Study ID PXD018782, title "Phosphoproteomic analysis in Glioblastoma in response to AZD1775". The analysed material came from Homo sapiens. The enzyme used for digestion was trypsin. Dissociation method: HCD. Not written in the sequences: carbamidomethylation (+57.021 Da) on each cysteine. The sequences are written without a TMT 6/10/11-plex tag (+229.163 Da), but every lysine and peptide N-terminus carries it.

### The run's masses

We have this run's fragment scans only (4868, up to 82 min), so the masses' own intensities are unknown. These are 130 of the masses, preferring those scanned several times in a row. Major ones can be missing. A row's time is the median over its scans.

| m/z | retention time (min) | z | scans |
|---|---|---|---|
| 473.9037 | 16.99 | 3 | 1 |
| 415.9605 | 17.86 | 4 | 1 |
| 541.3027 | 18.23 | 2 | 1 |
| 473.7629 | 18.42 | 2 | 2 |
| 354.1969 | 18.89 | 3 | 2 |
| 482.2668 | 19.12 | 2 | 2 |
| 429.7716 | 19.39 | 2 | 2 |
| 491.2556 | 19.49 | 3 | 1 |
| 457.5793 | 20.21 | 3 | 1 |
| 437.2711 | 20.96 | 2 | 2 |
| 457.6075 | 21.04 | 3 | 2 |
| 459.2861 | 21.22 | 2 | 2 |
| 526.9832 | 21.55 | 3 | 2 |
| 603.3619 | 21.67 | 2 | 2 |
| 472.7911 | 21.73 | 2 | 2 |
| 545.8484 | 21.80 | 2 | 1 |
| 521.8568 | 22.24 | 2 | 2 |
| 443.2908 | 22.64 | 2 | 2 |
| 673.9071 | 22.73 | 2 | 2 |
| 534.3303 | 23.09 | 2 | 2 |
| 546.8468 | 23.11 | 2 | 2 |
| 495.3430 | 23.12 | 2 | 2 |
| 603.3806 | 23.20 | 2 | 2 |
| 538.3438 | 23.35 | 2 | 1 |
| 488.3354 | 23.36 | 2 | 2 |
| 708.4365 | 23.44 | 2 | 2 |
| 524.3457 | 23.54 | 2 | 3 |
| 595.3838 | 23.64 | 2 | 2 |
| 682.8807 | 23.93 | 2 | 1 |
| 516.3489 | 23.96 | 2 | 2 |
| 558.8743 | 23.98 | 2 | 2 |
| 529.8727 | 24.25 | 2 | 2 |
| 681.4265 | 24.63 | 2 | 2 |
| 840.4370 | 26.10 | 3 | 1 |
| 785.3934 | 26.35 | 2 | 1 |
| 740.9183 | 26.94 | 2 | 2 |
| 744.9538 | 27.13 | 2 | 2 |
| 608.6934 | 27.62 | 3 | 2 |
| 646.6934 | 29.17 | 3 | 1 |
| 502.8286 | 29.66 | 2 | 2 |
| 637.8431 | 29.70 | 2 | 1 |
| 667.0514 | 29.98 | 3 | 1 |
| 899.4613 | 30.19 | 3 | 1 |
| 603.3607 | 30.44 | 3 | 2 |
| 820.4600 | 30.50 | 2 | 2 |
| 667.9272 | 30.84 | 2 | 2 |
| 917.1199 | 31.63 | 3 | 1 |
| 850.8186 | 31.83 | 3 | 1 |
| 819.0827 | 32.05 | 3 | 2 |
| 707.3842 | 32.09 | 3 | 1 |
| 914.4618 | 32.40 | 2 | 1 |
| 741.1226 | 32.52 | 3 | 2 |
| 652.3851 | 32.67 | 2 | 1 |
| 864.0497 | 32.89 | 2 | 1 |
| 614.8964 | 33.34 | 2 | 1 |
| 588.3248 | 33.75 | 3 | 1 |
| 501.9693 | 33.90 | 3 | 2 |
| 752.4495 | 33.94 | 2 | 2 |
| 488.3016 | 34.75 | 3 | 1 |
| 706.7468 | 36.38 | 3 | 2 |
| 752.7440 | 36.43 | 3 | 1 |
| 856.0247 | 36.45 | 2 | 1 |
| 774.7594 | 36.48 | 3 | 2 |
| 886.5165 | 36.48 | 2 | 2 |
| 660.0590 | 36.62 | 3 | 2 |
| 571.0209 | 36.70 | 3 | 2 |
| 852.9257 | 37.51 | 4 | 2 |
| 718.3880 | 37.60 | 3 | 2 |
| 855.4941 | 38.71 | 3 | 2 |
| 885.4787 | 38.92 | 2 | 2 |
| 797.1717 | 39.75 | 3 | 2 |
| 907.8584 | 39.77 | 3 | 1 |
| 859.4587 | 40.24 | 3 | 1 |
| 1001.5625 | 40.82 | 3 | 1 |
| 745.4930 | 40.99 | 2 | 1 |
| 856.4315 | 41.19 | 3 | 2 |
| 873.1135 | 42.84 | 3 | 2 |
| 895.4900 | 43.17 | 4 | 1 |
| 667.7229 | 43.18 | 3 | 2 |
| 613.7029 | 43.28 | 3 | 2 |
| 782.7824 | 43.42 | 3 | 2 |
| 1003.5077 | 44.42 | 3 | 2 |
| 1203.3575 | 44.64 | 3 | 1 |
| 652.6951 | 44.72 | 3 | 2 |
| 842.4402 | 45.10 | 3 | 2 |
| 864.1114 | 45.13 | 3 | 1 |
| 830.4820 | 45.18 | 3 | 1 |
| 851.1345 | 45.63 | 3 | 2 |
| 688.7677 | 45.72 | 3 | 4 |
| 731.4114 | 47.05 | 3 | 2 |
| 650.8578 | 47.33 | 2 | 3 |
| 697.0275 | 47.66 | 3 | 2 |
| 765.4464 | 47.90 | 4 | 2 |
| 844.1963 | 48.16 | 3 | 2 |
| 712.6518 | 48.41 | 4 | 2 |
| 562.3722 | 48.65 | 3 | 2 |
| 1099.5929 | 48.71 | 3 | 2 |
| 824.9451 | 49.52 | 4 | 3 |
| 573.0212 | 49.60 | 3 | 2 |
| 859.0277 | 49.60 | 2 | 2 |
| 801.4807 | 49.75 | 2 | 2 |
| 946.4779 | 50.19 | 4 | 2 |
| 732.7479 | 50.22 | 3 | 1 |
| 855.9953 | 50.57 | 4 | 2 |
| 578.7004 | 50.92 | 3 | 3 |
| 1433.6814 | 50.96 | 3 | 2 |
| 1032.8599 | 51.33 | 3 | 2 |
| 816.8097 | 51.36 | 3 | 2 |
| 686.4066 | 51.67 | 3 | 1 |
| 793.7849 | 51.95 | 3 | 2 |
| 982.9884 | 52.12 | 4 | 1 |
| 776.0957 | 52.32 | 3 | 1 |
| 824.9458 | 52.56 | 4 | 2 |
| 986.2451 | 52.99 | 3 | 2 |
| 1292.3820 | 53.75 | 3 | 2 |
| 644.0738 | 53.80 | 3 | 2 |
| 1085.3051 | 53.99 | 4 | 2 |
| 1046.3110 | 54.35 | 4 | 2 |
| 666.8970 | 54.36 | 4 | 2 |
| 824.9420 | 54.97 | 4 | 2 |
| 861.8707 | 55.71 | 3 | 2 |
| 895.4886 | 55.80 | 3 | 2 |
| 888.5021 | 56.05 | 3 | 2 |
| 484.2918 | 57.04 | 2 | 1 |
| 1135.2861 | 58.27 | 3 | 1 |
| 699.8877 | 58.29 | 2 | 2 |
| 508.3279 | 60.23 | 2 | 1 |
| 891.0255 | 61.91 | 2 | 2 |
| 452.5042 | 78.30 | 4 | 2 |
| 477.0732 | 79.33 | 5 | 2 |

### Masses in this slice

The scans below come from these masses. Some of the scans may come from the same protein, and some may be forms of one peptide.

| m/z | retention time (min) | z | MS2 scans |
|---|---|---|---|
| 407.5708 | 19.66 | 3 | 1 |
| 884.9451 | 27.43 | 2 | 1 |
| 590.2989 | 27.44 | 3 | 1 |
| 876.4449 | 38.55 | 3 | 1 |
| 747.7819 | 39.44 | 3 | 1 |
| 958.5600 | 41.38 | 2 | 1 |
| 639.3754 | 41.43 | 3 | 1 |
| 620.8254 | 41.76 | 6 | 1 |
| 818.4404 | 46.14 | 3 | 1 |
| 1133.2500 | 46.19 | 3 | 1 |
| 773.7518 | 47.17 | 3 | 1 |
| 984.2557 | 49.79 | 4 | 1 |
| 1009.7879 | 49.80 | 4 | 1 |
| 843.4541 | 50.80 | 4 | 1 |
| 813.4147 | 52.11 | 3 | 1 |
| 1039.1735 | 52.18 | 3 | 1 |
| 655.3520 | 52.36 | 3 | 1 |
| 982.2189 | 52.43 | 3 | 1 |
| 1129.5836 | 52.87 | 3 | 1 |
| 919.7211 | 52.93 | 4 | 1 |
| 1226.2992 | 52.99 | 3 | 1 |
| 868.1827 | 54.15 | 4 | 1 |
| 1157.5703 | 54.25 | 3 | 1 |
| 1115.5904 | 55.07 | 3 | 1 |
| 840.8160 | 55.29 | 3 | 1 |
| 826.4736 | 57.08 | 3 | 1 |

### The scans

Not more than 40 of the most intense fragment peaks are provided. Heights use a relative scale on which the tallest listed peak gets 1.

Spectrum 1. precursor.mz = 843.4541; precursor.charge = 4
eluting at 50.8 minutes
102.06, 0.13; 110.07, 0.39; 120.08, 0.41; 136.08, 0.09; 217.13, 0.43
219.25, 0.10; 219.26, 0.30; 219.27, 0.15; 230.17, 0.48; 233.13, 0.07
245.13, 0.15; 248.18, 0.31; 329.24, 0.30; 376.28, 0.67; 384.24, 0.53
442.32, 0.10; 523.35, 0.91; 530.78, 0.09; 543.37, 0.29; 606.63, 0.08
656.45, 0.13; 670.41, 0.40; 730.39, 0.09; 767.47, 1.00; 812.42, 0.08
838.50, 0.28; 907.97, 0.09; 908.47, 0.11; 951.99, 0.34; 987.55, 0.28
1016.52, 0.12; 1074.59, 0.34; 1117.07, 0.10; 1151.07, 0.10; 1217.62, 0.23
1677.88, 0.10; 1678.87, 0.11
Matches:
1) VLTLSEDSPYETLHSFISNAVAPFFK: 99%
Protein: Cytoplasmic dynein 1 heavy chain 1 (DYNC1H1, Q14204)
Annotated peaks:
* 376.28 = y1
* 523.35 = y2
* 670.41 = y3
* 767.47 = y4
* 384.24 = y4 2+
* 838.50 = y5
* 329.24 = b1
* 442.32 = b2
* 543.37 = b3
* 656.45 = b4
* 987.55 = b7
* 1074.59 = b8
* 1677.88 = b13
* 907.97 = b14 2+
* 1217.62 = b20 2+
* 217.13 = PF-CO internal
* 245.13 = PF internal
* 102.06 = imm. E
* 110.07 = imm. H
* 120.08 = imm. F
* 136.08 = imm. Y
* 230.17 = cleaved tag
* 908.47 = b14 2+ iso1
* 1678.87 = b13 iso1

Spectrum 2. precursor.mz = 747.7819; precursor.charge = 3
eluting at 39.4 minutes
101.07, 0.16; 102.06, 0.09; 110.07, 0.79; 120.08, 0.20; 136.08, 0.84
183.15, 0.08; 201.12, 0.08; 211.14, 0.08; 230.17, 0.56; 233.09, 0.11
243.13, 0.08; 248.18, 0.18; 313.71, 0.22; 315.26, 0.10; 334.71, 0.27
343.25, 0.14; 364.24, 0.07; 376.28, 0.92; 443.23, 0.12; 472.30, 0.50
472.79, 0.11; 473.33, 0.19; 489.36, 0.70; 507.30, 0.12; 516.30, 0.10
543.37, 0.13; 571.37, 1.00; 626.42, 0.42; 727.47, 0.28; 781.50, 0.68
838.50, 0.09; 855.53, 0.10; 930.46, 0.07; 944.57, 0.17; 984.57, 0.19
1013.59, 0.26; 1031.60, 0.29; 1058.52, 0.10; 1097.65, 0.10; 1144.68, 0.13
Matches:
1) IEVPLYSLLEQTHLK: 99%
Protein: Heat shock protein 105 kDa (HSPH1, Q92598)
Annotated peaks:
* 376.28 = y1
* 489.36 = y2
* 626.42 = y3
* 313.71 = y3 2+
* 727.47 = y4
* 364.24 = y4 2+
* 855.53 = y5
* 984.57 = y6
* 1097.65 = y7
* 343.25 = b1
* 472.30 = b2
* 571.37 = b3
* 781.50 = b5
* 944.57 = b6
* 1031.60 = b7
* 1144.68 = b8
* 838.50 = y5-NH3
* 1013.59 = b7-H2O
* 315.26 = a1
* 543.37 = a3
* 183.15 = PL-CO internal
* 201.12 = SL internal
* 211.14 = PL internal
* 243.13 = LE internal
* 101.07 = imm. Q
* 102.06 = imm. E
* 110.07 = imm. H
* 136.08 = imm. Y
* 230.17 = cleaved tag

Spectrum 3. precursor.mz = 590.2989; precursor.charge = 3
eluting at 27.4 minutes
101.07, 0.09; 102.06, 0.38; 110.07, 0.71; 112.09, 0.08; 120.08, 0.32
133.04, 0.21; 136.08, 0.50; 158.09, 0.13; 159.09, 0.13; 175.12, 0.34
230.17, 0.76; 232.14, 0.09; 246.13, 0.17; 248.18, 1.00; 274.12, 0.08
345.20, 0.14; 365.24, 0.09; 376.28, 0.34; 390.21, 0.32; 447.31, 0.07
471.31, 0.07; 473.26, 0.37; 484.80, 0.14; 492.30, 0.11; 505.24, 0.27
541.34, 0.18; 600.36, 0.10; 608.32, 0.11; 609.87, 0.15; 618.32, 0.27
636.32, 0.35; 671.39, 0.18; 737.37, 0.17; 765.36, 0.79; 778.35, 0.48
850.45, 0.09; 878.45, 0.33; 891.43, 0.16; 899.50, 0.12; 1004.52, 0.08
Matches:
1) DQYELLCLDNTR: 99%
Protein: Serotransferrin (TF, P02787)
Annotated peaks:
* 175.12 = y1
* 390.21 = y3
* 505.24 = y4
* 618.32 = y5
* 778.35 = y6
* 891.43 = y7
* 1004.52 = y8
* 345.20 = b1
* 473.26 = b2
* 636.32 = b3
* 765.36 = b4
* 878.45 = b5
* 158.09 = y1-NH3
* 608.32 = a3
* 737.37 = a4
* 850.45 = a5
* 246.13 = LC-CO internal
* 274.12 = LC internal
* 101.07 = imm. Q
* 102.06 = imm. E
* 112.09 = imm. R-NH3
* 133.04 = imm. C(cam)
* 136.08 = imm. Y
* 230.17 = cleaved tag

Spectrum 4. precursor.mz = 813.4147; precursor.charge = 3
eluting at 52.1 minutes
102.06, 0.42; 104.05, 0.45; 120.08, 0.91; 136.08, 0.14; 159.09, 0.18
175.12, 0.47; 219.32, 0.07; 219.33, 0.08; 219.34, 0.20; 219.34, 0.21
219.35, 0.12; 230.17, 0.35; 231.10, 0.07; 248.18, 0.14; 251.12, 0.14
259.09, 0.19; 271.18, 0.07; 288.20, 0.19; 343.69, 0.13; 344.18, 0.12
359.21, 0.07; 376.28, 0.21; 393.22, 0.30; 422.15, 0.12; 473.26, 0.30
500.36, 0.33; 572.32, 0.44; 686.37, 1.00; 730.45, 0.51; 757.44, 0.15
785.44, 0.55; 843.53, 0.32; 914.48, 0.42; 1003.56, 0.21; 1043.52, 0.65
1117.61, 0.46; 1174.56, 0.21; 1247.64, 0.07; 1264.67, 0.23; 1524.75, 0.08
Matches:
1) ENVNVEEMFNCITELVLR: 99%
Protein: Ras-related protein Rab-35 (RAB35, Q15286)
Annotated peaks:
* 175.12 = y1
* 288.20 = y2
* 500.36 = y4
* 730.45 = y6
* 843.53 = y7
* 1003.56 = y8
* 1117.61 = y9
* 1264.67 = y10
* 1524.75 = y12
* 359.21 = b1
* 473.26 = b2
* 572.32 = b3
* 686.37 = b4
* 785.44 = b5
* 914.48 = b6
* 1043.52 = b7
* 1174.56 = b8
* 271.18 = y2-NH3
* 1247.64 = y10-NH3
* 757.44 = a5
* 231.10 = TE internal
* 259.09 = EE internal
* 344.18 = ITE internal
* 422.15 = FNC internal
* 102.06 = imm. E
* 104.05 = imm. M
* 120.08 = imm. F
* 230.17 = cleaved tag

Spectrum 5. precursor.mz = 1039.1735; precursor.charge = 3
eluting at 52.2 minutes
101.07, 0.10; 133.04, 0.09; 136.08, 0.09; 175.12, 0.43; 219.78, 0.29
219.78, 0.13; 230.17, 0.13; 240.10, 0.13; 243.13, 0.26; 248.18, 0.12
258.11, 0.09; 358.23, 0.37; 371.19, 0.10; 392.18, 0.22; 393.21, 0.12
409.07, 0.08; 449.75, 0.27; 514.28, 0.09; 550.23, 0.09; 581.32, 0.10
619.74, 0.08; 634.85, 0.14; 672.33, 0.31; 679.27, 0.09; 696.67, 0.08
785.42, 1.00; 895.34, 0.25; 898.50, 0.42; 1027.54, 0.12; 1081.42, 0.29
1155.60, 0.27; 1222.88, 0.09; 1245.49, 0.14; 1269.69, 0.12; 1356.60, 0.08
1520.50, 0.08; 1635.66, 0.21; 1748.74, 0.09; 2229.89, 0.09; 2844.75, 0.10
Matches:
1) QPGCLLEQLVLYDIYWSEEMEDR: 99%
Protein: Ribonuclease inhibitor (RNH1, P13489)
Annotated peaks:
* 175.12 = y1
* 550.23 = y4
* 679.27 = y5
* 895.34 = y7
* 1081.42 = y8
* 1635.66 = y12
* 1748.74 = y13
* 358.23 = b1
* 672.33 = b4
* 785.42 = b5
* 898.50 = b6
* 1027.54 = b7
* 1155.60 = b8
* 240.10 = EQ-H2O internal
* 243.13 = LE internal
* 258.11 = EQ internal
* 371.19 = LEQ internal
* 392.18 = LYD internal
* 101.07 = imm. Q
* 133.04 = imm. C(cam)
* 136.08 = imm. Y
* 230.17 = cleaved tag

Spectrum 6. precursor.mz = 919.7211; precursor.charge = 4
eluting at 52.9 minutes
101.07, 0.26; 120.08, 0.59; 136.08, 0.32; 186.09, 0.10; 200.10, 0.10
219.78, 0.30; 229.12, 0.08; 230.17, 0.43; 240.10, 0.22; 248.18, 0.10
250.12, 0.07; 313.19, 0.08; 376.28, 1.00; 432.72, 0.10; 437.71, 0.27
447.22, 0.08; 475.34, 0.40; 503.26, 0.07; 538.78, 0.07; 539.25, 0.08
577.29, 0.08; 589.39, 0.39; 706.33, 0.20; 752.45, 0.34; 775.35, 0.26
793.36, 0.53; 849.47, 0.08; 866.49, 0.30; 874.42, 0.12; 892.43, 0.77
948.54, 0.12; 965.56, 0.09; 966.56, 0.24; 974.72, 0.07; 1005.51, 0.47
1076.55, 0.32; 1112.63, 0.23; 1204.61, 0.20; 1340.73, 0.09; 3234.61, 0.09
Matches:
1) SEMESVLAQLDNYGQQELADLFVNYNVK: 99%
Protein: Glycine--tRNA ligase (GARS1, P41250)
Annotated peaks:
* 376.28 = y1
* 475.34 = y2
* 589.39 = y3
* 752.45 = y4
* 866.49 = y5
* 965.56 = y6
* 1112.63 = y7
* 1340.73 = y9
* 577.29 = b3
* 706.33 = b4
* 793.36 = b5
* 892.43 = b6
* 1005.51 = b7
* 1076.55 = b8
* 1204.61 = b9
* 849.47 = y5-NH3
* 948.54 = y6-NH3
* 775.35 = b5-H2O
* 874.42 = b6-H2O
* 186.09 = GQ internal
* 200.10 = AQ internal
* 229.12 = LD internal
* 313.19 = LAQ internal
* 101.07 = imm. Q
* 120.08 = imm. F
* 136.08 = imm. Y
* 230.17 = cleaved tag

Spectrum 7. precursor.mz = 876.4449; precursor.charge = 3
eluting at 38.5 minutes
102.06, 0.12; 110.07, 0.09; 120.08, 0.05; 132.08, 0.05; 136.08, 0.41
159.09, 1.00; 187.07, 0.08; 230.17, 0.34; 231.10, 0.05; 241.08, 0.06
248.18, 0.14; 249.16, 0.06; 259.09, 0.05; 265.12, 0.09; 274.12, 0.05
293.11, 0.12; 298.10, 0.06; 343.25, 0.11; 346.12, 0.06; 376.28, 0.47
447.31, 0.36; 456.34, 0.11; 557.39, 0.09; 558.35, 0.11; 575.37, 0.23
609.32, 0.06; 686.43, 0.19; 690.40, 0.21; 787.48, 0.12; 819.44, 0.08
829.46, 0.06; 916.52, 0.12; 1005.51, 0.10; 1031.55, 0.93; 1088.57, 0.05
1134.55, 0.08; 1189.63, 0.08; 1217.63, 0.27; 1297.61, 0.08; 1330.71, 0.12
Matches:
1) LLTETEDWLYEEGEDQAK: 99%
Protein: Heat shock protein 105 kDa (HSPH1, Q92598)
Annotated peaks:
* 376.28 = y1
* 447.31 = y2
* 575.37 = y3
* 690.40 = y4
* 819.44 = y5
* 1005.51 = y7
* 1134.55 = y8
* 1297.61 = y9
* 343.25 = b1
* 456.34 = b2
* 557.39 = b3
* 686.43 = b4
* 787.48 = b5
* 916.52 = b6
* 1031.55 = b7
* 1217.63 = b8
* 1330.71 = b9
* 558.35 = y3-NH3
* 1189.63 = a8
* 187.07 = EG internal
* 231.10 = TE internal
* 241.08 = EE-H2O internal
* 259.09 = EE internal
* 265.12 = YE-CO internal
* 293.11 = YE internal
* 346.12 = TED internal
* 102.06 = imm. E
* 136.08 = imm. Y
* 159.09 = imm. W
* 230.17 = cleaved tag

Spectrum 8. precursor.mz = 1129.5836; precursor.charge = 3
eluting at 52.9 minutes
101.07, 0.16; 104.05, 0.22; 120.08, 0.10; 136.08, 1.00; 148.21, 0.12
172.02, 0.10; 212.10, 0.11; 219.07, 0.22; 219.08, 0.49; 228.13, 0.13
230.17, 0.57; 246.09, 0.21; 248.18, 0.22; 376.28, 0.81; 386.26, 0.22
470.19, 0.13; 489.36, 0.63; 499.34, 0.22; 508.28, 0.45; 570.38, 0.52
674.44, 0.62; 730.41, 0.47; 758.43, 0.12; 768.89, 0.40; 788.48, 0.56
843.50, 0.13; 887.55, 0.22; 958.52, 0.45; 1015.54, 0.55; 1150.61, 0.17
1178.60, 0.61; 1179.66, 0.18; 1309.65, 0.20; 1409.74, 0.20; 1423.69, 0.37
Matches:
1) GVLACLDGYMNIALEQTEEYVNGQLK: 99%
Protein: U6 snRNA-associated Sm-like protein LSm6 (LSM6, P62312)
Annotated peaks:
* 376.28 = y1
* 489.36 = y2
* 674.44 = y4
* 788.48 = y5
* 887.55 = y6
* 1179.66 = y8
* 1409.74 = y10
* 386.26 = b2
* 499.34 = b3
* 570.38 = b4
* 730.41 = b5
* 843.50 = b6
* 958.52 = b7
* 1015.54 = b8
* 1178.60 = b9
* 1309.65 = b10
* 1423.69 = b11
* 1150.61 = a9
* 228.13 = NI internal
* 246.09 = MN internal
* 101.07 = imm. Q
* 104.05 = imm. M
* 136.08 = imm. Y
* 230.17 = cleaved tag

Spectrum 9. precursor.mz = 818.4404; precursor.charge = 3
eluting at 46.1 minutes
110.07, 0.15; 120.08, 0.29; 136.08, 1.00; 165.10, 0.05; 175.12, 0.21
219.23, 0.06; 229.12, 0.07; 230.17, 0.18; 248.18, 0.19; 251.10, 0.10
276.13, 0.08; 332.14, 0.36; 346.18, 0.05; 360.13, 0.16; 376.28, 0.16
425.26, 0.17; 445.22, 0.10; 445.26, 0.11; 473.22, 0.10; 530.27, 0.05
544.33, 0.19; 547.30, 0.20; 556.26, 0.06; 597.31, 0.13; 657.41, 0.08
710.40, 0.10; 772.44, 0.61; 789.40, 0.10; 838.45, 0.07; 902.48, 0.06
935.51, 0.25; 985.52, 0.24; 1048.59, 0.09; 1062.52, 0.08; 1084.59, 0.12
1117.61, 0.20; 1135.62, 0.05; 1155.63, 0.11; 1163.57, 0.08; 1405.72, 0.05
Matches:
1) SQVLDYLSYAVFQLGDLHR: 99%
Protein: Prolyl 4-hydroxylase subunit alpha-2 (P4HA2, O15460)
Annotated peaks:
* 175.12 = y1
* 425.26 = y3
* 597.31 = y5
* 710.40 = y6
* 838.45 = y7
* 985.52 = y8
* 1084.59 = y9
* 1155.63 = y10
* 1405.72 = y12
* 445.26 = b2
* 544.33 = b3
* 657.41 = b4
* 772.44 = b5
* 935.51 = b6
* 1048.59 = b7
* 1135.62 = b8
* 1117.61 = b8-H2O
* 229.12 = LD internal
* 251.10 = SY internal
* 276.13 = FQ internal
* 110.07 = imm. H
* 120.08 = imm. F
* 136.08 = imm. Y
* 230.17 = cleaved tag

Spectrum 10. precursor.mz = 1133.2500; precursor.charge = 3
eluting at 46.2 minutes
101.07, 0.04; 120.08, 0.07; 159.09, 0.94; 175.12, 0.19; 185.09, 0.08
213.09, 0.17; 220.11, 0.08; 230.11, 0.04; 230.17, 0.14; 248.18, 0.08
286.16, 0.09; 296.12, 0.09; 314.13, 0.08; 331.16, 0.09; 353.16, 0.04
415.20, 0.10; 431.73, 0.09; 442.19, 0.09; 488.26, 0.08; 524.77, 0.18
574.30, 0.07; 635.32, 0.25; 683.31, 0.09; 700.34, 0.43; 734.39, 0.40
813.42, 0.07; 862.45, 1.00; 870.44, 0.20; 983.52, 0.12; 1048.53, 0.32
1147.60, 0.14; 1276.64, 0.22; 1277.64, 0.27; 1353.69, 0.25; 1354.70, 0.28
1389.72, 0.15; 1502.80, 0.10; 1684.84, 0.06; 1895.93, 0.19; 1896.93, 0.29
Matches:
1) EEFVQWVELLPDTQTPSWLGLPNNAER: 99%
Protein: Cytoplasmic dynein 1 heavy chain 1 (DYNC1H1, Q14204)
Annotated peaks:
* 175.12 = y1
* 700.34 = y6
* 813.42 = y7
* 870.44 = y8
* 983.52 = y9
* 1353.69 = y12
* 1895.93 = y17
* 488.26 = b2
* 635.32 = b3
* 734.39 = b4
* 862.45 = b5
* 1048.53 = b6
* 1147.60 = b7
* 1276.64 = b8
* 1389.72 = b9
* 1502.80 = b10
* 683.31 = y6-NH3
* 185.09 = PS internal
* 213.09 = PD internal
* 230.11 = TQ internal
* 286.16 = WV internal
* 296.12 = PDT-H2O internal
* 314.13 = PDT internal
* 331.16 = TQT internal
* 415.20 = WVE internal
* 442.19 = PDTQ internal
* 101.07 = imm. Q
* 120.08 = imm. F
* 159.09 = imm. W
* 230.17 = cleaved tag
* 1277.64 = b8 iso1
* 1354.70 = y12 iso1
* 1896.93 = y17 iso1

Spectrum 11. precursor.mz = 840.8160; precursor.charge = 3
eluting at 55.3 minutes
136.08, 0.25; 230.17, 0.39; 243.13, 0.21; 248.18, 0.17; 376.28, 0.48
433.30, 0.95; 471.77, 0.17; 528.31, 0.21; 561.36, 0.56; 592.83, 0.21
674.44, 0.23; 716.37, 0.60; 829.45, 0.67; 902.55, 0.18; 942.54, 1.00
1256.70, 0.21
Matches:
1) ELEDLIIEAVYTDIIQGK: 90%
Protein: COP9 signalosome complex subunit 7b (COPS7B, Q9H9Q2)
Annotated peaks:
* 376.28 = y1
* 433.30 = y2
* 561.36 = y3
* 674.44 = y4
* 902.55 = y6
* 716.37 = b4
* 829.45 = b5
* 942.54 = b6
* 243.13 = LE internal
* 136.08 = imm. Y
* 230.17 = cleaved tag

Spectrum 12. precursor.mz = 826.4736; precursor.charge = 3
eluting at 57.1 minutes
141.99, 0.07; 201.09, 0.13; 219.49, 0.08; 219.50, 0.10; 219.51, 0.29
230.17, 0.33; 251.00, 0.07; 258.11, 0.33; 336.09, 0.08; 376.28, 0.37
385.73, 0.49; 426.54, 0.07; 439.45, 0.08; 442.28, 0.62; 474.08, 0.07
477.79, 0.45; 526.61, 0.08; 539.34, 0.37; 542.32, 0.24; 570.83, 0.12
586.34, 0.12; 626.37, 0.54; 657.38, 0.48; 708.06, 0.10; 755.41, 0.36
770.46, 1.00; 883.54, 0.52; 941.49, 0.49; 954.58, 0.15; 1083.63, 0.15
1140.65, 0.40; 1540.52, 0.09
Matches:
1) EVQALIAEGIALVWESYK: 99%
Protein: Cytoplasmic dynein 1 heavy chain 1 (DYNC1H1, Q14204)
Annotated peaks:
* 376.28 = y1
* 539.34 = y2
* 626.37 = y3
* 755.41 = y4
* 941.49 = y5
* 586.34 = b3
* 657.38 = b4
* 770.46 = b5
* 883.54 = b6
* 954.58 = b7
* 1083.63 = b8
* 1140.65 = b9
* 201.09 = AE internal
* 258.11 = AEG internal
* 230.17 = cleaved tag

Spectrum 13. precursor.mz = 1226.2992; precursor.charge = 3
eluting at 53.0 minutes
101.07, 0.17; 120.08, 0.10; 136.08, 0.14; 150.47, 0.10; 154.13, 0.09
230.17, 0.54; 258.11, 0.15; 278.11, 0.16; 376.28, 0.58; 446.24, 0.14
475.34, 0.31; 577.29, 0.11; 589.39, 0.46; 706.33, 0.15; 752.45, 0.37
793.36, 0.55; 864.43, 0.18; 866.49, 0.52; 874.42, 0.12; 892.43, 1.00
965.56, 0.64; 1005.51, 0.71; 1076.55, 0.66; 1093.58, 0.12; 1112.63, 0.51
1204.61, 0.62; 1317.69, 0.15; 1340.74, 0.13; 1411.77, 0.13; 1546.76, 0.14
Matches:
1) SEMESVLAQLDNYGQQELADLFVNYNVK as its M+1 isotope: 98%
Protein: Glycine--tRNA ligase (GARS1, P41250)
Annotated peaks:
* 376.28 = y1
* 475.34 = y2
* 589.39 = y3
* 752.45 = y4
* 866.49 = y5
* 965.56 = y6
* 1112.63 = y7
* 1340.74 = y9
* 1411.77 = y10
* 446.24 = b2
* 577.29 = b3
* 706.33 = b4
* 793.36 = b5
* 892.43 = b6
* 1005.51 = b7
* 1076.55 = b8
* 1204.61 = b9
* 1317.69 = b10
* 1546.76 = b12
* 874.42 = b6-H2O
* 864.43 = a6
* 258.11 = QE internal
* 278.11 = NY internal
* 101.07 = imm. Q
* 120.08 = imm. F
* 136.08 = imm. Y
* 230.17 = cleaved tag

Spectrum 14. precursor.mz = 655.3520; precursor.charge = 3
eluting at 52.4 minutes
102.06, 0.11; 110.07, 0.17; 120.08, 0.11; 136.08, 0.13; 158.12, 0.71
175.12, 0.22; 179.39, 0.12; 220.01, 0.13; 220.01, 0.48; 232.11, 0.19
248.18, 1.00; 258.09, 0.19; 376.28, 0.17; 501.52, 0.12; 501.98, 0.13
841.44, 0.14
Matches: no reliable match

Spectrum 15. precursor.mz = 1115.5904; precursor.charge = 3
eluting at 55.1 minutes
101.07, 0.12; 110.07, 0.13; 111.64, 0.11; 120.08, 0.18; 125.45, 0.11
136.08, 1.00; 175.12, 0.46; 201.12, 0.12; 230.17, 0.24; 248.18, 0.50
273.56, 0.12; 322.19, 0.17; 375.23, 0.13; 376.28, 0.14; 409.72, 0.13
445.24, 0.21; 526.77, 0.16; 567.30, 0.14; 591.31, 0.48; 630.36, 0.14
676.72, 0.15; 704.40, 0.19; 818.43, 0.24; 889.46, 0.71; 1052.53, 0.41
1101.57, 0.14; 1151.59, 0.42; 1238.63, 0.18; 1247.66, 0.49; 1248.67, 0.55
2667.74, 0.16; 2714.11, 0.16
Matches:
1) SIAEMGAYVSLLEYNNIEGMILLSELSR: 90%
Protein: Eukaryotic translation initiation factor 2 subunit 1 (EIF2S1, P05198)
Annotated peaks:
* 175.12 = y1
* 375.23 = y3
* 591.31 = y5
* 704.40 = y6
* 1247.66 = y11
* 630.36 = b4
* 818.43 = b6
* 889.46 = b7
* 1052.53 = b8
* 1151.59 = b9
* 1238.63 = b10
* 201.12 = SL internal
* 136.08 = imm. Y
* 230.17 = cleaved tag
* 1248.67 = y11 iso1

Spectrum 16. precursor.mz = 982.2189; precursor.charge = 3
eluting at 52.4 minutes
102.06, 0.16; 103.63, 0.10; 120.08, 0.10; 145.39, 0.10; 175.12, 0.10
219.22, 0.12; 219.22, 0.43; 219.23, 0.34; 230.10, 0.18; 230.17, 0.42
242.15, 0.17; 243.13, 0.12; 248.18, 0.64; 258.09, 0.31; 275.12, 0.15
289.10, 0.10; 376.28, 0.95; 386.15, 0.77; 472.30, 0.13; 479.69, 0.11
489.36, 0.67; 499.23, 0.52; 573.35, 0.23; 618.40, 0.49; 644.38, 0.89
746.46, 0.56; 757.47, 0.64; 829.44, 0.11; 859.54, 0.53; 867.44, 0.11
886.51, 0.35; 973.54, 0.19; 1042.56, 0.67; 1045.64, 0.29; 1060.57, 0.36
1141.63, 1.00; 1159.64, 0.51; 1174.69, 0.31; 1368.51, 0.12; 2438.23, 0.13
Matches:
1) EITAIESSVPCQLLESVLQELK: 99%
Protein: Nuclear pore complex protein Nup155 (NUP155, O75694)
Annotated peaks:
* 376.28 = y1
* 489.36 = y2
* 618.40 = y3
* 746.46 = y4
* 859.54 = y5
* 1045.64 = y7
* 1174.69 = y8
* 472.30 = b2
* 573.35 = b3
* 644.38 = b4
* 757.47 = b5
* 886.51 = b6
* 973.54 = b7
* 1060.57 = b8
* 1159.64 = b9
* 1042.56 = b8-H2O
* 1141.63 = b9-H2O
* 230.10 = PC-CO internal
* 242.15 = QL internal
* 243.13 = IE internal
* 258.09 = PC internal
* 289.10 = CQ internal
* 386.15 = PCQ internal
* 499.23 = PCQL internal
* 102.06 = imm. E
* 230.17 = cleaved tag

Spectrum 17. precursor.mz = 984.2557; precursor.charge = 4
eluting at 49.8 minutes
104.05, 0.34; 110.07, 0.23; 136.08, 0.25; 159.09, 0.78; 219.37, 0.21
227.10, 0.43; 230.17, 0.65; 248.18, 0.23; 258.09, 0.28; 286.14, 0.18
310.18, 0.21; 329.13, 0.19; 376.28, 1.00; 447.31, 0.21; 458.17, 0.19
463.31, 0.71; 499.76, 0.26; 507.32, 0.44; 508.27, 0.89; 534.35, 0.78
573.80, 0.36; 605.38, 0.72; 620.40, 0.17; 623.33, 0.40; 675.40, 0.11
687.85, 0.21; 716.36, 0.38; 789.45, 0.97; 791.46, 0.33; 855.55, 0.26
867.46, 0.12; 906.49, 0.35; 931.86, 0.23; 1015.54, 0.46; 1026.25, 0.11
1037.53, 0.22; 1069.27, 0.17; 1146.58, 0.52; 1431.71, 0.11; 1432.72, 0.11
Matches:
1) FALNNPEMVEGLVLINVNPCAEGWMDWAASK: 90%
Protein: Protein NDRG1 (NDRG1, Q92597)
Annotated peaks:
* 376.28 = y1
* 463.31 = y2
* 534.35 = y3
* 605.38 = y4
* 791.46 = y5
* 906.49 = y6
* 1037.53 = y7
* 675.40 = b4
* 789.45 = b5
* 1015.54 = b7
* 1146.58 = b8
* 1431.71 = b11
* 227.10 = PE internal
* 258.09 = PC internal
* 286.14 = VEG internal
* 329.13 = PCA internal
* 458.17 = PCAE internal
* 104.05 = imm. M
* 159.09 = imm. W
* 230.17 = cleaved tag
* 1432.72 = b11 iso1

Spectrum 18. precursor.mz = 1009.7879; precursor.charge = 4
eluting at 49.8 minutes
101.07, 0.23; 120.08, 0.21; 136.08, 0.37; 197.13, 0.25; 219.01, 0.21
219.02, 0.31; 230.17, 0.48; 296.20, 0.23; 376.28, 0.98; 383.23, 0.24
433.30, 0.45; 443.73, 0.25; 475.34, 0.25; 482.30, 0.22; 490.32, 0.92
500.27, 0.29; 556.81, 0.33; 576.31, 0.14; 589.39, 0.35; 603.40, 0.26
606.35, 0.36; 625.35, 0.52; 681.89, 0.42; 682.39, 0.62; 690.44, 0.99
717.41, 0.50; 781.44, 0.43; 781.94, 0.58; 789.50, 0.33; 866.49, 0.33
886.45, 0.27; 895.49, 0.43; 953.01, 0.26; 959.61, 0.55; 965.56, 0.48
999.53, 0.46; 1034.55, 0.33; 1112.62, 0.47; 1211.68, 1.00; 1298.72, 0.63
Matches:
1) KSEMESVLAQLDN[Deamidated]YGQQELADLFVNYNVK as its M+2 isotope: 80%
2) KSEMESVLAQLDNYGQQELADLFVNYNVK as its M+3 isotope: 5%
Protein: Glycine--tRNA ligase (GARS1, P41250)
Annotated peaks (best match):
* 376.28 = y1
* 475.34 = y2
* 589.39 = y3
* 866.49 = y5
* 965.56 = y6
* 625.35 = b7 2+
* 681.89 = b8 2+
* 717.41 = b9 2+
* 781.44 = b10 2+
* 895.49 = b12 2+
* 953.01 = b13 2+
* 1034.55 = b14 2+
* 101.07 = imm. Q
* 120.08 = imm. F
* 136.08 = imm. Y
* 230.17 = cleaved tag
* 682.39 = b8 2+ iso1
* 781.94 = b10 2+ iso1

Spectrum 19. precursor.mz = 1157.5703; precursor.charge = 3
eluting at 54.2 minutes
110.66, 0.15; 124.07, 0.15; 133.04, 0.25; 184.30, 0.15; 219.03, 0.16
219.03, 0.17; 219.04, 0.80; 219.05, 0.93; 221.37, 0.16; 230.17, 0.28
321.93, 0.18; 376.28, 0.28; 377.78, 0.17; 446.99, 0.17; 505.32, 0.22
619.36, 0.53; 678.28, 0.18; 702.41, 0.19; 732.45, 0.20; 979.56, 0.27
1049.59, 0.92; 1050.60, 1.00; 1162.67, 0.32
Matches:
1) LVMEYLAICDECYITEMEMLLNEK as its M+2 isotope: 90%
Protein: Glycine--tRNA ligase (GARS1, P41250)
Annotated peaks:
* 376.28 = y1
* 505.32 = y2
* 619.36 = y3
* 732.45 = y4
* 702.41 = b4
* 1049.59 = b7
* 1162.67 = b8
* 133.04 = imm. C(cam)
* 230.17 = cleaved tag
* 1050.60 = b7 iso1

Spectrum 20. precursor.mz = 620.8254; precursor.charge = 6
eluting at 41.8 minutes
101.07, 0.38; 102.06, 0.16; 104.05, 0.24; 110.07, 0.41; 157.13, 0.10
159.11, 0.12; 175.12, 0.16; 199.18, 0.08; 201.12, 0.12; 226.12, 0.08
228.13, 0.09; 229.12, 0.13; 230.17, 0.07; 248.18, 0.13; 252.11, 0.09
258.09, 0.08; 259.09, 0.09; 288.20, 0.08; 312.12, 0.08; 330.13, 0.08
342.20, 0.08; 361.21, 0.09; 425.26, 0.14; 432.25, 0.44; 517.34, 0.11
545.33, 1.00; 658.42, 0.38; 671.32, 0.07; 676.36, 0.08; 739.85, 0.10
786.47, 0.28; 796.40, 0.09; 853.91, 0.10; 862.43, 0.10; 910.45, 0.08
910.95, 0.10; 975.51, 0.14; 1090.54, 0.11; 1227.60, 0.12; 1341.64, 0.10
Matches:
1) MALIQMGSVEEAVQALIDLHNHDLGENHHLR: 99%
Protein: Polypyrimidine tract-binding protein 1 (PTBP1, P26599)
Annotated peaks:
* 175.12 = y1
* 288.20 = y2
* 425.26 = y3
* 676.36 = y5
* 862.43 = y7
* 975.51 = y8
* 1090.54 = y9
* 1227.60 = y10
* 1341.64 = y11
* 671.32 = y11 2+
* 739.85 = y12 2+
* 796.40 = y13 2+
* 853.91 = y14 2+
* 910.45 = y15 2+
* 361.21 = b1
* 432.25 = b2
* 545.33 = b3
* 658.42 = b4
* 786.47 = b5
* 517.34 = a3
* 201.12 = VE-CO internal
* 228.13 = VQ internal
* 229.12 = VE internal
* 252.11 = HN internal
* 259.09 = EE internal
* 312.12 = EEA-H2O internal
* 330.13 = EEA internal
* 342.20 = LID internal
* 101.07 = imm. Q
* 102.06 = imm. E
* 104.05 = imm. M
* 110.07 = imm. H
* 230.17 = cleaved tag
* 910.95 = y15 2+ iso1

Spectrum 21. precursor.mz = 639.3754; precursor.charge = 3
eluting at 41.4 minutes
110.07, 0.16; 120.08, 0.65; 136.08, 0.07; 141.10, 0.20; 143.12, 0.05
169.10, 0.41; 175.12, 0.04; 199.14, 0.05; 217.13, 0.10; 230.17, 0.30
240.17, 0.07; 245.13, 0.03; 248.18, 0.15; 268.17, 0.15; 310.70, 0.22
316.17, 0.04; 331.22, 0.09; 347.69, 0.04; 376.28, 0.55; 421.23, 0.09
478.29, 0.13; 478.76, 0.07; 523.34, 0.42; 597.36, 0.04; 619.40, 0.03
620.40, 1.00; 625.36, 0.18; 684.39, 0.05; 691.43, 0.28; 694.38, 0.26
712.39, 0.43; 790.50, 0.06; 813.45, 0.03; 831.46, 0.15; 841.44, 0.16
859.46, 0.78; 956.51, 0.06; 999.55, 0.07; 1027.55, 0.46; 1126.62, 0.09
Matches:
1) TFFSFPAVVAPFK: 99%
Protein: Glycine--tRNA ligase (GARS1, P41250)
Annotated peaks:
* 376.28 = y1
* 523.34 = y2
* 620.40 = y3
* 310.70 = y3 2+
* 691.43 = y4
* 790.50 = y5
* 331.22 = b1
* 478.29 = b2
* 625.36 = b3
* 712.39 = b4
* 859.46 = b5
* 956.51 = b6
* 1027.55 = b7
* 1126.62 = b8
* 694.38 = b4-H2O
* 841.44 = b5-H2O
* 597.36 = a3
* 684.39 = a4
* 831.46 = a5
* 999.55 = a7
* 141.10 = PA-CO internal
* 169.10 = PA internal
* 199.14 = VV internal
* 217.13 = FP-CO internal
* 245.13 = FP internal
* 268.17 = PAV internal
* 316.17 = FPA internal
* 120.08 = imm. F
* 230.17 = cleaved tag

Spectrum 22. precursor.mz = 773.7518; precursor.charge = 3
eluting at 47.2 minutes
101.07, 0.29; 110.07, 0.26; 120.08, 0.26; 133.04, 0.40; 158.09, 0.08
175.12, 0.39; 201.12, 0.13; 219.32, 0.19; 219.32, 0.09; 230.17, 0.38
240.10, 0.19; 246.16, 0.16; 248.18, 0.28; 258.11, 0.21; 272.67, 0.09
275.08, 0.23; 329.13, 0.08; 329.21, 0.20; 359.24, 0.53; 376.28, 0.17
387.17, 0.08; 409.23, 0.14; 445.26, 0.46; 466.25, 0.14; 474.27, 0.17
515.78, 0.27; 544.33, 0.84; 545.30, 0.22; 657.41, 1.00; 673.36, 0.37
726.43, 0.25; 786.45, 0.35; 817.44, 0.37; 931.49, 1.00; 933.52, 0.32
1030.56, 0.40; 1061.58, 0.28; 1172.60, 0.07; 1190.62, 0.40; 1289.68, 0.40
Matches:
1) NTVLCNVVEQFLQADLAR: 99%
Protein: E3 ubiquitin/ISG15 ligase TRIM25 (TRIM25, Q14258)
Annotated peaks:
* 175.12 = y1
* 246.16 = y2
* 359.24 = y3
* 474.27 = y4
* 545.30 = y5
* 673.36 = y6
* 786.45 = y7
* 933.52 = y8
* 1061.58 = y9
* 1190.62 = y10
* 1289.68 = y11
* 445.26 = b2
* 544.33 = b3
* 657.41 = b4
* 817.44 = b5
* 931.49 = b6
* 1030.56 = b7
* 158.09 = y1-NH3
* 1172.60 = y10-H2O
* 201.12 = TV internal
* 240.10 = EQ-H2O internal
* 258.11 = EQ internal
* 275.08 = CN internal
* 101.07 = imm. Q
* 120.08 = imm. F
* 133.04 = imm. C(cam)
* 230.17 = cleaved tag

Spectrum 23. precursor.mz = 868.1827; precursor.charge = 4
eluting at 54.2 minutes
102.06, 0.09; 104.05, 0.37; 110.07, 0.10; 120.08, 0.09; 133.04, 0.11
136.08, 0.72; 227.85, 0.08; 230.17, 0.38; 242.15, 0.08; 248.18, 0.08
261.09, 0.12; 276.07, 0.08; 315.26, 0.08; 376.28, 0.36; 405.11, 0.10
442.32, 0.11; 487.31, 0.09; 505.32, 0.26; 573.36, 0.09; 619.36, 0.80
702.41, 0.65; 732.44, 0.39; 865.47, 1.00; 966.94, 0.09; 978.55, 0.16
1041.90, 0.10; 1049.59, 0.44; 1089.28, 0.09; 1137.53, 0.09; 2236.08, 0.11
Matches:
1) LVMEYLAICDECYITEMEMLLNEK as its M+1 isotope: 90%
Protein: Glycine--tRNA ligase (GARS1, P41250)
Annotated peaks:
* 376.28 = y1
* 505.32 = y2
* 619.36 = y3
* 732.44 = y4
* 442.32 = b2
* 573.36 = b3
* 702.41 = b4
* 865.47 = b5
* 978.55 = b6
* 1049.59 = b7
* 487.31 = y2-H2O
* 315.26 = a1
* 261.09 = ME internal
* 276.07 = CD internal
* 405.11 = CDE internal
* 102.06 = imm. E
* 104.05 = imm. M
* 133.04 = imm. C(cam)
* 136.08 = imm. Y
* 230.17 = cleaved tag

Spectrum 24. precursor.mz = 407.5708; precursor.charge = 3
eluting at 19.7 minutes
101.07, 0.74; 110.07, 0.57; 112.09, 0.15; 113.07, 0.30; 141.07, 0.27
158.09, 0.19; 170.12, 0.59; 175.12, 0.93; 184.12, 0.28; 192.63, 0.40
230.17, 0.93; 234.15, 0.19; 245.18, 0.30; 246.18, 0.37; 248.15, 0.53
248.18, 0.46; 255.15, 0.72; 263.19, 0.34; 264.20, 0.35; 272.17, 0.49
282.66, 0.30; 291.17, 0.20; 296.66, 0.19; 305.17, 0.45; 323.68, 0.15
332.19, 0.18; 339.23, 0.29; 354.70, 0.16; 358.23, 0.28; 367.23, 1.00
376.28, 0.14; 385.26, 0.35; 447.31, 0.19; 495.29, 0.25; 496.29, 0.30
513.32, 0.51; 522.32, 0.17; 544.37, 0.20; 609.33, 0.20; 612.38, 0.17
Matches:
1) HQNVQLPR: 90%
Protein: Polypyrimidine tract-binding protein 1 (PTBP1, P26599)
Annotated peaks:
* 175.12 = y1
* 272.17 = y2
* 385.26 = y3
* 513.32 = y4
* 612.38 = y5
* 367.23 = b1
* 184.12 = b1 2+
* 495.29 = b2
* 248.15 = b2 2+
* 609.33 = b3
* 305.17 = b3 2+
* 354.70 = b4 2+
* 158.09 = y1-NH3
* 255.15 = y2-NH3
* 496.29 = y4-NH3
* 296.66 = b3-NH3 2+
* 339.23 = a1
* 101.07 = imm. Q
* 110.07 = imm. H
* 112.09 = imm. R-NH3
* 230.17 = cleaved tag

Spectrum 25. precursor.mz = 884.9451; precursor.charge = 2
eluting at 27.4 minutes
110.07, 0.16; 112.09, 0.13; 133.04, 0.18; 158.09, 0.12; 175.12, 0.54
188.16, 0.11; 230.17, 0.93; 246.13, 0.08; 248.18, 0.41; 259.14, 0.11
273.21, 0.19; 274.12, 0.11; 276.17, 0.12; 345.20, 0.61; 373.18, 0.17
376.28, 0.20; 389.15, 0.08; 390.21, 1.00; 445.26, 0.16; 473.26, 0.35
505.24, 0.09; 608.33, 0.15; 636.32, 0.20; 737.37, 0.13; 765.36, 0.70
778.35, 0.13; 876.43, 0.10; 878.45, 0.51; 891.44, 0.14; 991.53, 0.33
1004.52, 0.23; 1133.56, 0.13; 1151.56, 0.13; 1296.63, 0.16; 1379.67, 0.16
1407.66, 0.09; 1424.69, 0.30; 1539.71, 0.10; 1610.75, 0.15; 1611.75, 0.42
Same neutral mass as scan 3, in a different charge state and at about the same time. Shared peaks include scan 3's b4, b5, y1, y3, y4, y6, y7 and y8.
Matches:
1) DQYELLCLDNTR: 99%
Protein: Serotransferrin (TF, P02787)
Annotated peaks:
* 175.12 = y1
* 276.17 = y2
* 390.21 = y3
* 505.24 = y4
* 778.35 = y6
* 891.44 = y7
* 1004.52 = y8
* 1133.56 = y9
* 1296.63 = y10
* 1424.69 = y11
* 345.20 = b1
* 473.26 = b2
* 636.32 = b3
* 765.36 = b4
* 878.45 = b5
* 991.53 = b6
* 1151.56 = b7
* 1379.67 = b9
* 158.09 = y1-NH3
* 259.14 = y2-NH3
* 373.18 = y3-NH3
* 1407.66 = y11-NH3
* 445.26 = a2
* 608.33 = a3
* 737.37 = a4
* 876.43 = p-NH3 2+
* 246.13 = LC-CO internal
* 274.12 = LC internal
* 389.15 = CLD internal
* 112.09 = imm. R-NH3
* 133.04 = imm. C(cam)
* 230.17 = cleaved tag

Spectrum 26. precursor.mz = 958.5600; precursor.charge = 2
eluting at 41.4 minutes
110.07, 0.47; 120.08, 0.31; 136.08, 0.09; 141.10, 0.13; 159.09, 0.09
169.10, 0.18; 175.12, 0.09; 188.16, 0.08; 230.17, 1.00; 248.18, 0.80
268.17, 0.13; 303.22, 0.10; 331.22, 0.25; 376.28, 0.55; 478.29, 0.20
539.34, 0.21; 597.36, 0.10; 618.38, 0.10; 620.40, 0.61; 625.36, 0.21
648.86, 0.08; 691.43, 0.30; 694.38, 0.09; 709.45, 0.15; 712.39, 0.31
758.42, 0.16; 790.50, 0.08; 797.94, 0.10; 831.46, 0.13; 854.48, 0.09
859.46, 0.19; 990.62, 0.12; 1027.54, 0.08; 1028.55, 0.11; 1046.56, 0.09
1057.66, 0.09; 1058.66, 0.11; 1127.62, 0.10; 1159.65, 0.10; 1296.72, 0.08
The same neutral mass as scan 21, in a different charge state and at about the same time. Shared peaks include that scan's b3, b4, b5, b7, y1, y3, y4 and y5.
Matches:
1) TFFSFPAVVAPFK: 99%
Protein: Glycine--tRNA ligase (GARS1, P41250)
Annotated peaks:
* 376.28 = y1
* 620.40 = y3
* 691.43 = y4
* 790.50 = y5
* 1057.66 = y8
* 331.22 = b1
* 478.29 = b2
* 625.36 = b3
* 712.39 = b4
* 859.46 = b5
* 1027.54 = b7
* 1296.72 = b10
* 694.38 = b4-H2O
* 303.22 = a1
* 597.36 = a3
* 831.46 = a5
* 141.10 = PA-CO internal
* 169.10 = PA internal
* 268.17 = PAV internal
* 120.08 = imm. F
* 230.17 = cleaved tag
* 1058.66 = y8 iso1

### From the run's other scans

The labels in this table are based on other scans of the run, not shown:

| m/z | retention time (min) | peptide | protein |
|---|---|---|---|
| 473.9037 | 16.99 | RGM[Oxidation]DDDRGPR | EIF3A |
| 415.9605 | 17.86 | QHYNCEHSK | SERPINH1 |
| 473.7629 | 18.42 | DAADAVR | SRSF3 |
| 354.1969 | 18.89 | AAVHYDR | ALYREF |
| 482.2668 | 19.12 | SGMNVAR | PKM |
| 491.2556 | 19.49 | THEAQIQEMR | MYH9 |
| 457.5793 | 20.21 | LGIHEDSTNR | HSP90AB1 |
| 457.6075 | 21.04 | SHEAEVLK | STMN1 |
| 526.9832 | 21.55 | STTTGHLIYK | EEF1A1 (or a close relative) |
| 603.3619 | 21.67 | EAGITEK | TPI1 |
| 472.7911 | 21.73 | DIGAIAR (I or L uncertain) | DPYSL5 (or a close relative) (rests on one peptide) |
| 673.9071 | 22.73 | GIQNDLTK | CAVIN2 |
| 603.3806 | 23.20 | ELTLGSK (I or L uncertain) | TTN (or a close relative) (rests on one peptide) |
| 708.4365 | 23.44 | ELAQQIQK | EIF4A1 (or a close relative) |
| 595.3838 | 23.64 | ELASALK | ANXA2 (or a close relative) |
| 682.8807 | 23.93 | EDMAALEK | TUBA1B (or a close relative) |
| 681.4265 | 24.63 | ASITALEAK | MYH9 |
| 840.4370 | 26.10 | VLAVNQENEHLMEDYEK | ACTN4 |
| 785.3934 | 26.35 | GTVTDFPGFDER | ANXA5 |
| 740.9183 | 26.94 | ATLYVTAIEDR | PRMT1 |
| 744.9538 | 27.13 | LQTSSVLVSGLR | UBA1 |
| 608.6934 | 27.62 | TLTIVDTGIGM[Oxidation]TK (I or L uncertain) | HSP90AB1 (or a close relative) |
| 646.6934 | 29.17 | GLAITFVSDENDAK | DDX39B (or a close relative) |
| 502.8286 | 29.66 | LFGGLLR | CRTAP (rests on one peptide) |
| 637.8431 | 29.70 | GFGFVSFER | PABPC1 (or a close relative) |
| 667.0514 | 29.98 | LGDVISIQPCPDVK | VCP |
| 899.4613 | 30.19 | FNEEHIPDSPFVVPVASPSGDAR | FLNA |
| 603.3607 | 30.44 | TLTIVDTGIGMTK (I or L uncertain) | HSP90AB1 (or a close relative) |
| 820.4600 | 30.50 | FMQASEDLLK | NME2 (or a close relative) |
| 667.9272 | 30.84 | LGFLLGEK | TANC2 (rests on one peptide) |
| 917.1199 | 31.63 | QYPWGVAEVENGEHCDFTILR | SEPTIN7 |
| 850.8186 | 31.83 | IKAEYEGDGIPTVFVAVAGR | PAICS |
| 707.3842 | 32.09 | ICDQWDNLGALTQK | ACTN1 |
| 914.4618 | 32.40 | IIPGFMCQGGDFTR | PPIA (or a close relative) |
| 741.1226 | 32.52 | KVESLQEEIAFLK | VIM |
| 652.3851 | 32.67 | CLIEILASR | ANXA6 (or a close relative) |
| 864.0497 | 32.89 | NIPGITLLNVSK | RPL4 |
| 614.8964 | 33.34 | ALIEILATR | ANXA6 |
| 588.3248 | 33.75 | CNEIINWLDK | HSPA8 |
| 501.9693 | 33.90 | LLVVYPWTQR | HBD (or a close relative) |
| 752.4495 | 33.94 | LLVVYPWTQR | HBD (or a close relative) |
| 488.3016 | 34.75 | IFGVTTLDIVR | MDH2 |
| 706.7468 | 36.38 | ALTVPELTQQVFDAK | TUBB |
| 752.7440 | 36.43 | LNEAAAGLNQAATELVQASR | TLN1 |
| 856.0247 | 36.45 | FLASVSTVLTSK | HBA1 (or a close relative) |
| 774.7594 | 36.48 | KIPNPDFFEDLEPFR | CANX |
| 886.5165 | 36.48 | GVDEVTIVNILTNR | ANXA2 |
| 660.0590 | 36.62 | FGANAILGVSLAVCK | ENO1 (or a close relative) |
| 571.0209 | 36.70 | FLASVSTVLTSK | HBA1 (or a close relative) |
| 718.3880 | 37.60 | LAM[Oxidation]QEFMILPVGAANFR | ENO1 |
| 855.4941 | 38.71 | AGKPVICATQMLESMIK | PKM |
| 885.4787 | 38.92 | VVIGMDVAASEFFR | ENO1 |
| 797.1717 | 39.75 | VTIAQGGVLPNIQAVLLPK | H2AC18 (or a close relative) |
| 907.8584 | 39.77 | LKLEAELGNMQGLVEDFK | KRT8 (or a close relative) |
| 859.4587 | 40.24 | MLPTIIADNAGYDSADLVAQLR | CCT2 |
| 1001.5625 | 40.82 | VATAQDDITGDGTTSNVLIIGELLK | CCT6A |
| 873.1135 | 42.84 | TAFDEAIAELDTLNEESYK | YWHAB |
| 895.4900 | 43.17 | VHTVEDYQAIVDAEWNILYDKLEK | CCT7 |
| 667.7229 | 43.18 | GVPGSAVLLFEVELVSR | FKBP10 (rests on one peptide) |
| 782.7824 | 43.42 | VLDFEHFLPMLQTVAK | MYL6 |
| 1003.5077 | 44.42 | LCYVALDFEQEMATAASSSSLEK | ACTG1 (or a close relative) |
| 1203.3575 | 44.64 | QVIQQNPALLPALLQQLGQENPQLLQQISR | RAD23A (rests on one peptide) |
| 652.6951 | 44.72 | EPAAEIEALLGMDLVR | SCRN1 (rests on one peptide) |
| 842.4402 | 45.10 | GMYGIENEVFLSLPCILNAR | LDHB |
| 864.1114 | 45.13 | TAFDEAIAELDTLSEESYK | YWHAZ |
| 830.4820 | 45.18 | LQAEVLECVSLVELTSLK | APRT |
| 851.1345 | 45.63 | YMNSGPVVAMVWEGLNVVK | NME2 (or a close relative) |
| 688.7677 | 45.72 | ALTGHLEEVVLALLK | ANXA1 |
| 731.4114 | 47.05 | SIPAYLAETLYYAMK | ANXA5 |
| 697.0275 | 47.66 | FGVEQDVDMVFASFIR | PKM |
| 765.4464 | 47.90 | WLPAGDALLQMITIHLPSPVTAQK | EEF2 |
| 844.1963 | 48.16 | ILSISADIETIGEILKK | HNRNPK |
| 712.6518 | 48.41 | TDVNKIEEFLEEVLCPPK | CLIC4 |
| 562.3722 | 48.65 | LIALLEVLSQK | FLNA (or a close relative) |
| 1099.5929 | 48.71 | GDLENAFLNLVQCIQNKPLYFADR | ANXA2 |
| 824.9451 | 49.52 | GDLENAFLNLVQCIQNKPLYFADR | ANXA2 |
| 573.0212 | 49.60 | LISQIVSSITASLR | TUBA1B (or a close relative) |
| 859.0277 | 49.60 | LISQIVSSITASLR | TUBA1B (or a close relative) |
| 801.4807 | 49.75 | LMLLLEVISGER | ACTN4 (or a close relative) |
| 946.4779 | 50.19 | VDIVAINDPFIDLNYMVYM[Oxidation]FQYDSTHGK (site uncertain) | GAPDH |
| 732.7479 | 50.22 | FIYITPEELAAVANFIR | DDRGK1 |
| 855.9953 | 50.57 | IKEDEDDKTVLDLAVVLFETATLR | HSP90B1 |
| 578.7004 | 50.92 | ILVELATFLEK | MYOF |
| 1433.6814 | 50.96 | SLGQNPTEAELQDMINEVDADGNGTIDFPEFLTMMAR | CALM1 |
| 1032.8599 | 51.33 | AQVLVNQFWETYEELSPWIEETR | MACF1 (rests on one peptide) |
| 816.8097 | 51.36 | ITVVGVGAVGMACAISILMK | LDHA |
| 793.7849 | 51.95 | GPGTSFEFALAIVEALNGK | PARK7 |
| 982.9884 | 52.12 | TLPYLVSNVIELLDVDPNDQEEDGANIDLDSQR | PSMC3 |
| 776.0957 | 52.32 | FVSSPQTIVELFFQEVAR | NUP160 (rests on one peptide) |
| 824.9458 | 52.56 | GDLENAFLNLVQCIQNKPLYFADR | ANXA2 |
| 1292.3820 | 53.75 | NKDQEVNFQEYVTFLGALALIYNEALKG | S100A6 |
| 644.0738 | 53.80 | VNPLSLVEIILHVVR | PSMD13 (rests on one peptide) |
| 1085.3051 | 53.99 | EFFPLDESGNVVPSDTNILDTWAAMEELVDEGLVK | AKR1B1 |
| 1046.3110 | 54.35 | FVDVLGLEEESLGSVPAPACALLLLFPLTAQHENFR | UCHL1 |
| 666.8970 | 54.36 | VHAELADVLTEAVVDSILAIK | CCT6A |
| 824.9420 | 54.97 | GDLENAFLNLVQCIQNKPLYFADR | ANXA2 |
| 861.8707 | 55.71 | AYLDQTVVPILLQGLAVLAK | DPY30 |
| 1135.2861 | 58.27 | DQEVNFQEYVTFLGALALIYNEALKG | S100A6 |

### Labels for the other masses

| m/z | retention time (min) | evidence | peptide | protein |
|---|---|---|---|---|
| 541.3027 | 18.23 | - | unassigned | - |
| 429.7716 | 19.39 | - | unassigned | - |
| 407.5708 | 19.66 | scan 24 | HQNVQLPR | PTBP1 |
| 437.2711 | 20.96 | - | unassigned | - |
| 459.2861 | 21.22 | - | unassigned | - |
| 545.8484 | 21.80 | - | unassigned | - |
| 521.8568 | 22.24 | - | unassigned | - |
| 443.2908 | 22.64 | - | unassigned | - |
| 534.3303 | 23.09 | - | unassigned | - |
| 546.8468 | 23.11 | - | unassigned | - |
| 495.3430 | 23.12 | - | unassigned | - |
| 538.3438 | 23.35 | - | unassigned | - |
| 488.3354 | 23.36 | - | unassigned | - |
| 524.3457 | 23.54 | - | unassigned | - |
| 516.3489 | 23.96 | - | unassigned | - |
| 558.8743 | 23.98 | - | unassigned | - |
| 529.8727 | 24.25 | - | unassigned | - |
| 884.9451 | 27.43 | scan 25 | DQYELLCLDNTR | TF |
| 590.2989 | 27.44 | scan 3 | DQYELLCLDNTR | TF |
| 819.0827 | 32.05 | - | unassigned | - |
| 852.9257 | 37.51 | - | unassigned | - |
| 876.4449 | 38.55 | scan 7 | LLTETEDWLYEEGEDQAK | HSPH1 |
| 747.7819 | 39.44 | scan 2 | IEVPLYSLLEQTHLK | HSPH1 |
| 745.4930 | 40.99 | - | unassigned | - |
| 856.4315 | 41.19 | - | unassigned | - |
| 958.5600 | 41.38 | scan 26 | TFFSFPAVVAPFK | GARS1 |
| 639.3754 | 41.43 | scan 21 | TFFSFPAVVAPFK | GARS1 |
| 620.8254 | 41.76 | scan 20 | MALIQMGSVEEAVQALIDLHNHDLGENHHLR | PTBP1 |
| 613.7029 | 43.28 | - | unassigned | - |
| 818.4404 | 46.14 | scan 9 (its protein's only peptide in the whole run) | SQVLDYLSYAVFQLGDLHR | P4HA2 (rests on one peptide) |
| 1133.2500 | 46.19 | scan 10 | EEFVQWVELLPDTQTPSWLGLPNNAER | DYNC1H1 |
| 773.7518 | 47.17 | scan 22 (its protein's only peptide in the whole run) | NTVLCNVVEQFLQADLAR | TRIM25 (rests on one peptide) |
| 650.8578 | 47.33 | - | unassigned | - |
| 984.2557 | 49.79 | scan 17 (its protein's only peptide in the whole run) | FALNNPEMVEGLVLINVNPCAEGWMDWAASK | NDRG1 (rests on one peptide) |
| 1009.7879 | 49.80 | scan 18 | KSEMESVLAQLDN[Deamidated]YGQQELADLFVNYNVK as its M+2 isotope (uncertain) | GARS1 |
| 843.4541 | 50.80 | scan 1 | VLTLSEDSPYETLHSFISNAVAPFFK | DYNC1H1 |
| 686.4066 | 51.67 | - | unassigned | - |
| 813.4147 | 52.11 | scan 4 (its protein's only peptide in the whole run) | ENVNVEEMFNCITELVLR | RAB35 (rests on one peptide) |
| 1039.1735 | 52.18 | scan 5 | QPGCLLEQLVLYDIYWSEEMEDR | RNH1 |
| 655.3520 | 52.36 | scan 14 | unassigned | - |
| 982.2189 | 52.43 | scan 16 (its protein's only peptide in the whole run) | EITAIESSVPCQLLESVLQELK | NUP155 (rests on one peptide) |
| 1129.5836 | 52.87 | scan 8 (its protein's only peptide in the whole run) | GVLACLDGYMNIALEQTEEYVNGQLK | LSM6 (rests on one peptide) |
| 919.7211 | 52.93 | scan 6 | SEMESVLAQLDNYGQQELADLFVNYNVK | GARS1 |
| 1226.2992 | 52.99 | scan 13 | SEMESVLAQLDNYGQQELADLFVNYNVK as its M+1 isotope | GARS1 |
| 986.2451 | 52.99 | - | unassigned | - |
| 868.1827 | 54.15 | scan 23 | LVMEYLAICDECYITEMEMLLNEK as its M+1 isotope | GARS1 |
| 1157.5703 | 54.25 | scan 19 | LVMEYLAICDECYITEMEMLLNEK as its M+2 isotope | GARS1 |
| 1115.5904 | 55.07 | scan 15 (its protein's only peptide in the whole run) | SIAEMGAYVSLLEYNNIEGMILLSELSR | EIF2S1 (rests on one peptide) |
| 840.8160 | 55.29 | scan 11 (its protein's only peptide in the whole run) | ELEDLIIEAVYTDIIQGK | COPS7B (rests on one peptide) |
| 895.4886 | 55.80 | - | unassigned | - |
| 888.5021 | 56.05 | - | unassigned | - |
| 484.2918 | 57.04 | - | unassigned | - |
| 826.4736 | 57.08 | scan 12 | EVQALIAEGIALVWESYK | DYNC1H1 |
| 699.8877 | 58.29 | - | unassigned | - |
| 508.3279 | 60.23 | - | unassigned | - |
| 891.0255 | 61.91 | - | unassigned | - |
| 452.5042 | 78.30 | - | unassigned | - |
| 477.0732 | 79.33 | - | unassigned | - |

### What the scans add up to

- Scans 1, 10 and 12: 3 peptides of Cytoplasmic dynein 1 heavy chain 1 (DYNC1H1, Q14204). These scans cover residues 137-162, 811-828 and 4303-4329 of its 4646 residues.
- Scans 2 and 7: 2 peptides of Heat shock protein 105 kDa (HSPH1, Q92598). These scans cover residues 317-331 and 668-685 of its 858 residues.
- Scans 6, 13, 18, 19, 21, 23 and 26: 4 peptides of Glycine--tRNA ligase (GARS1, P41250). These scans cover residues 236-264, 514-537 and 603-615 of its 739 residues.
- Scans 20 and 24: 2 peptides of Polypyrimidine tract-binding protein 1 (PTBP1, P26599). These scans cover residues 437-444 and 519-549 of its 557 residues.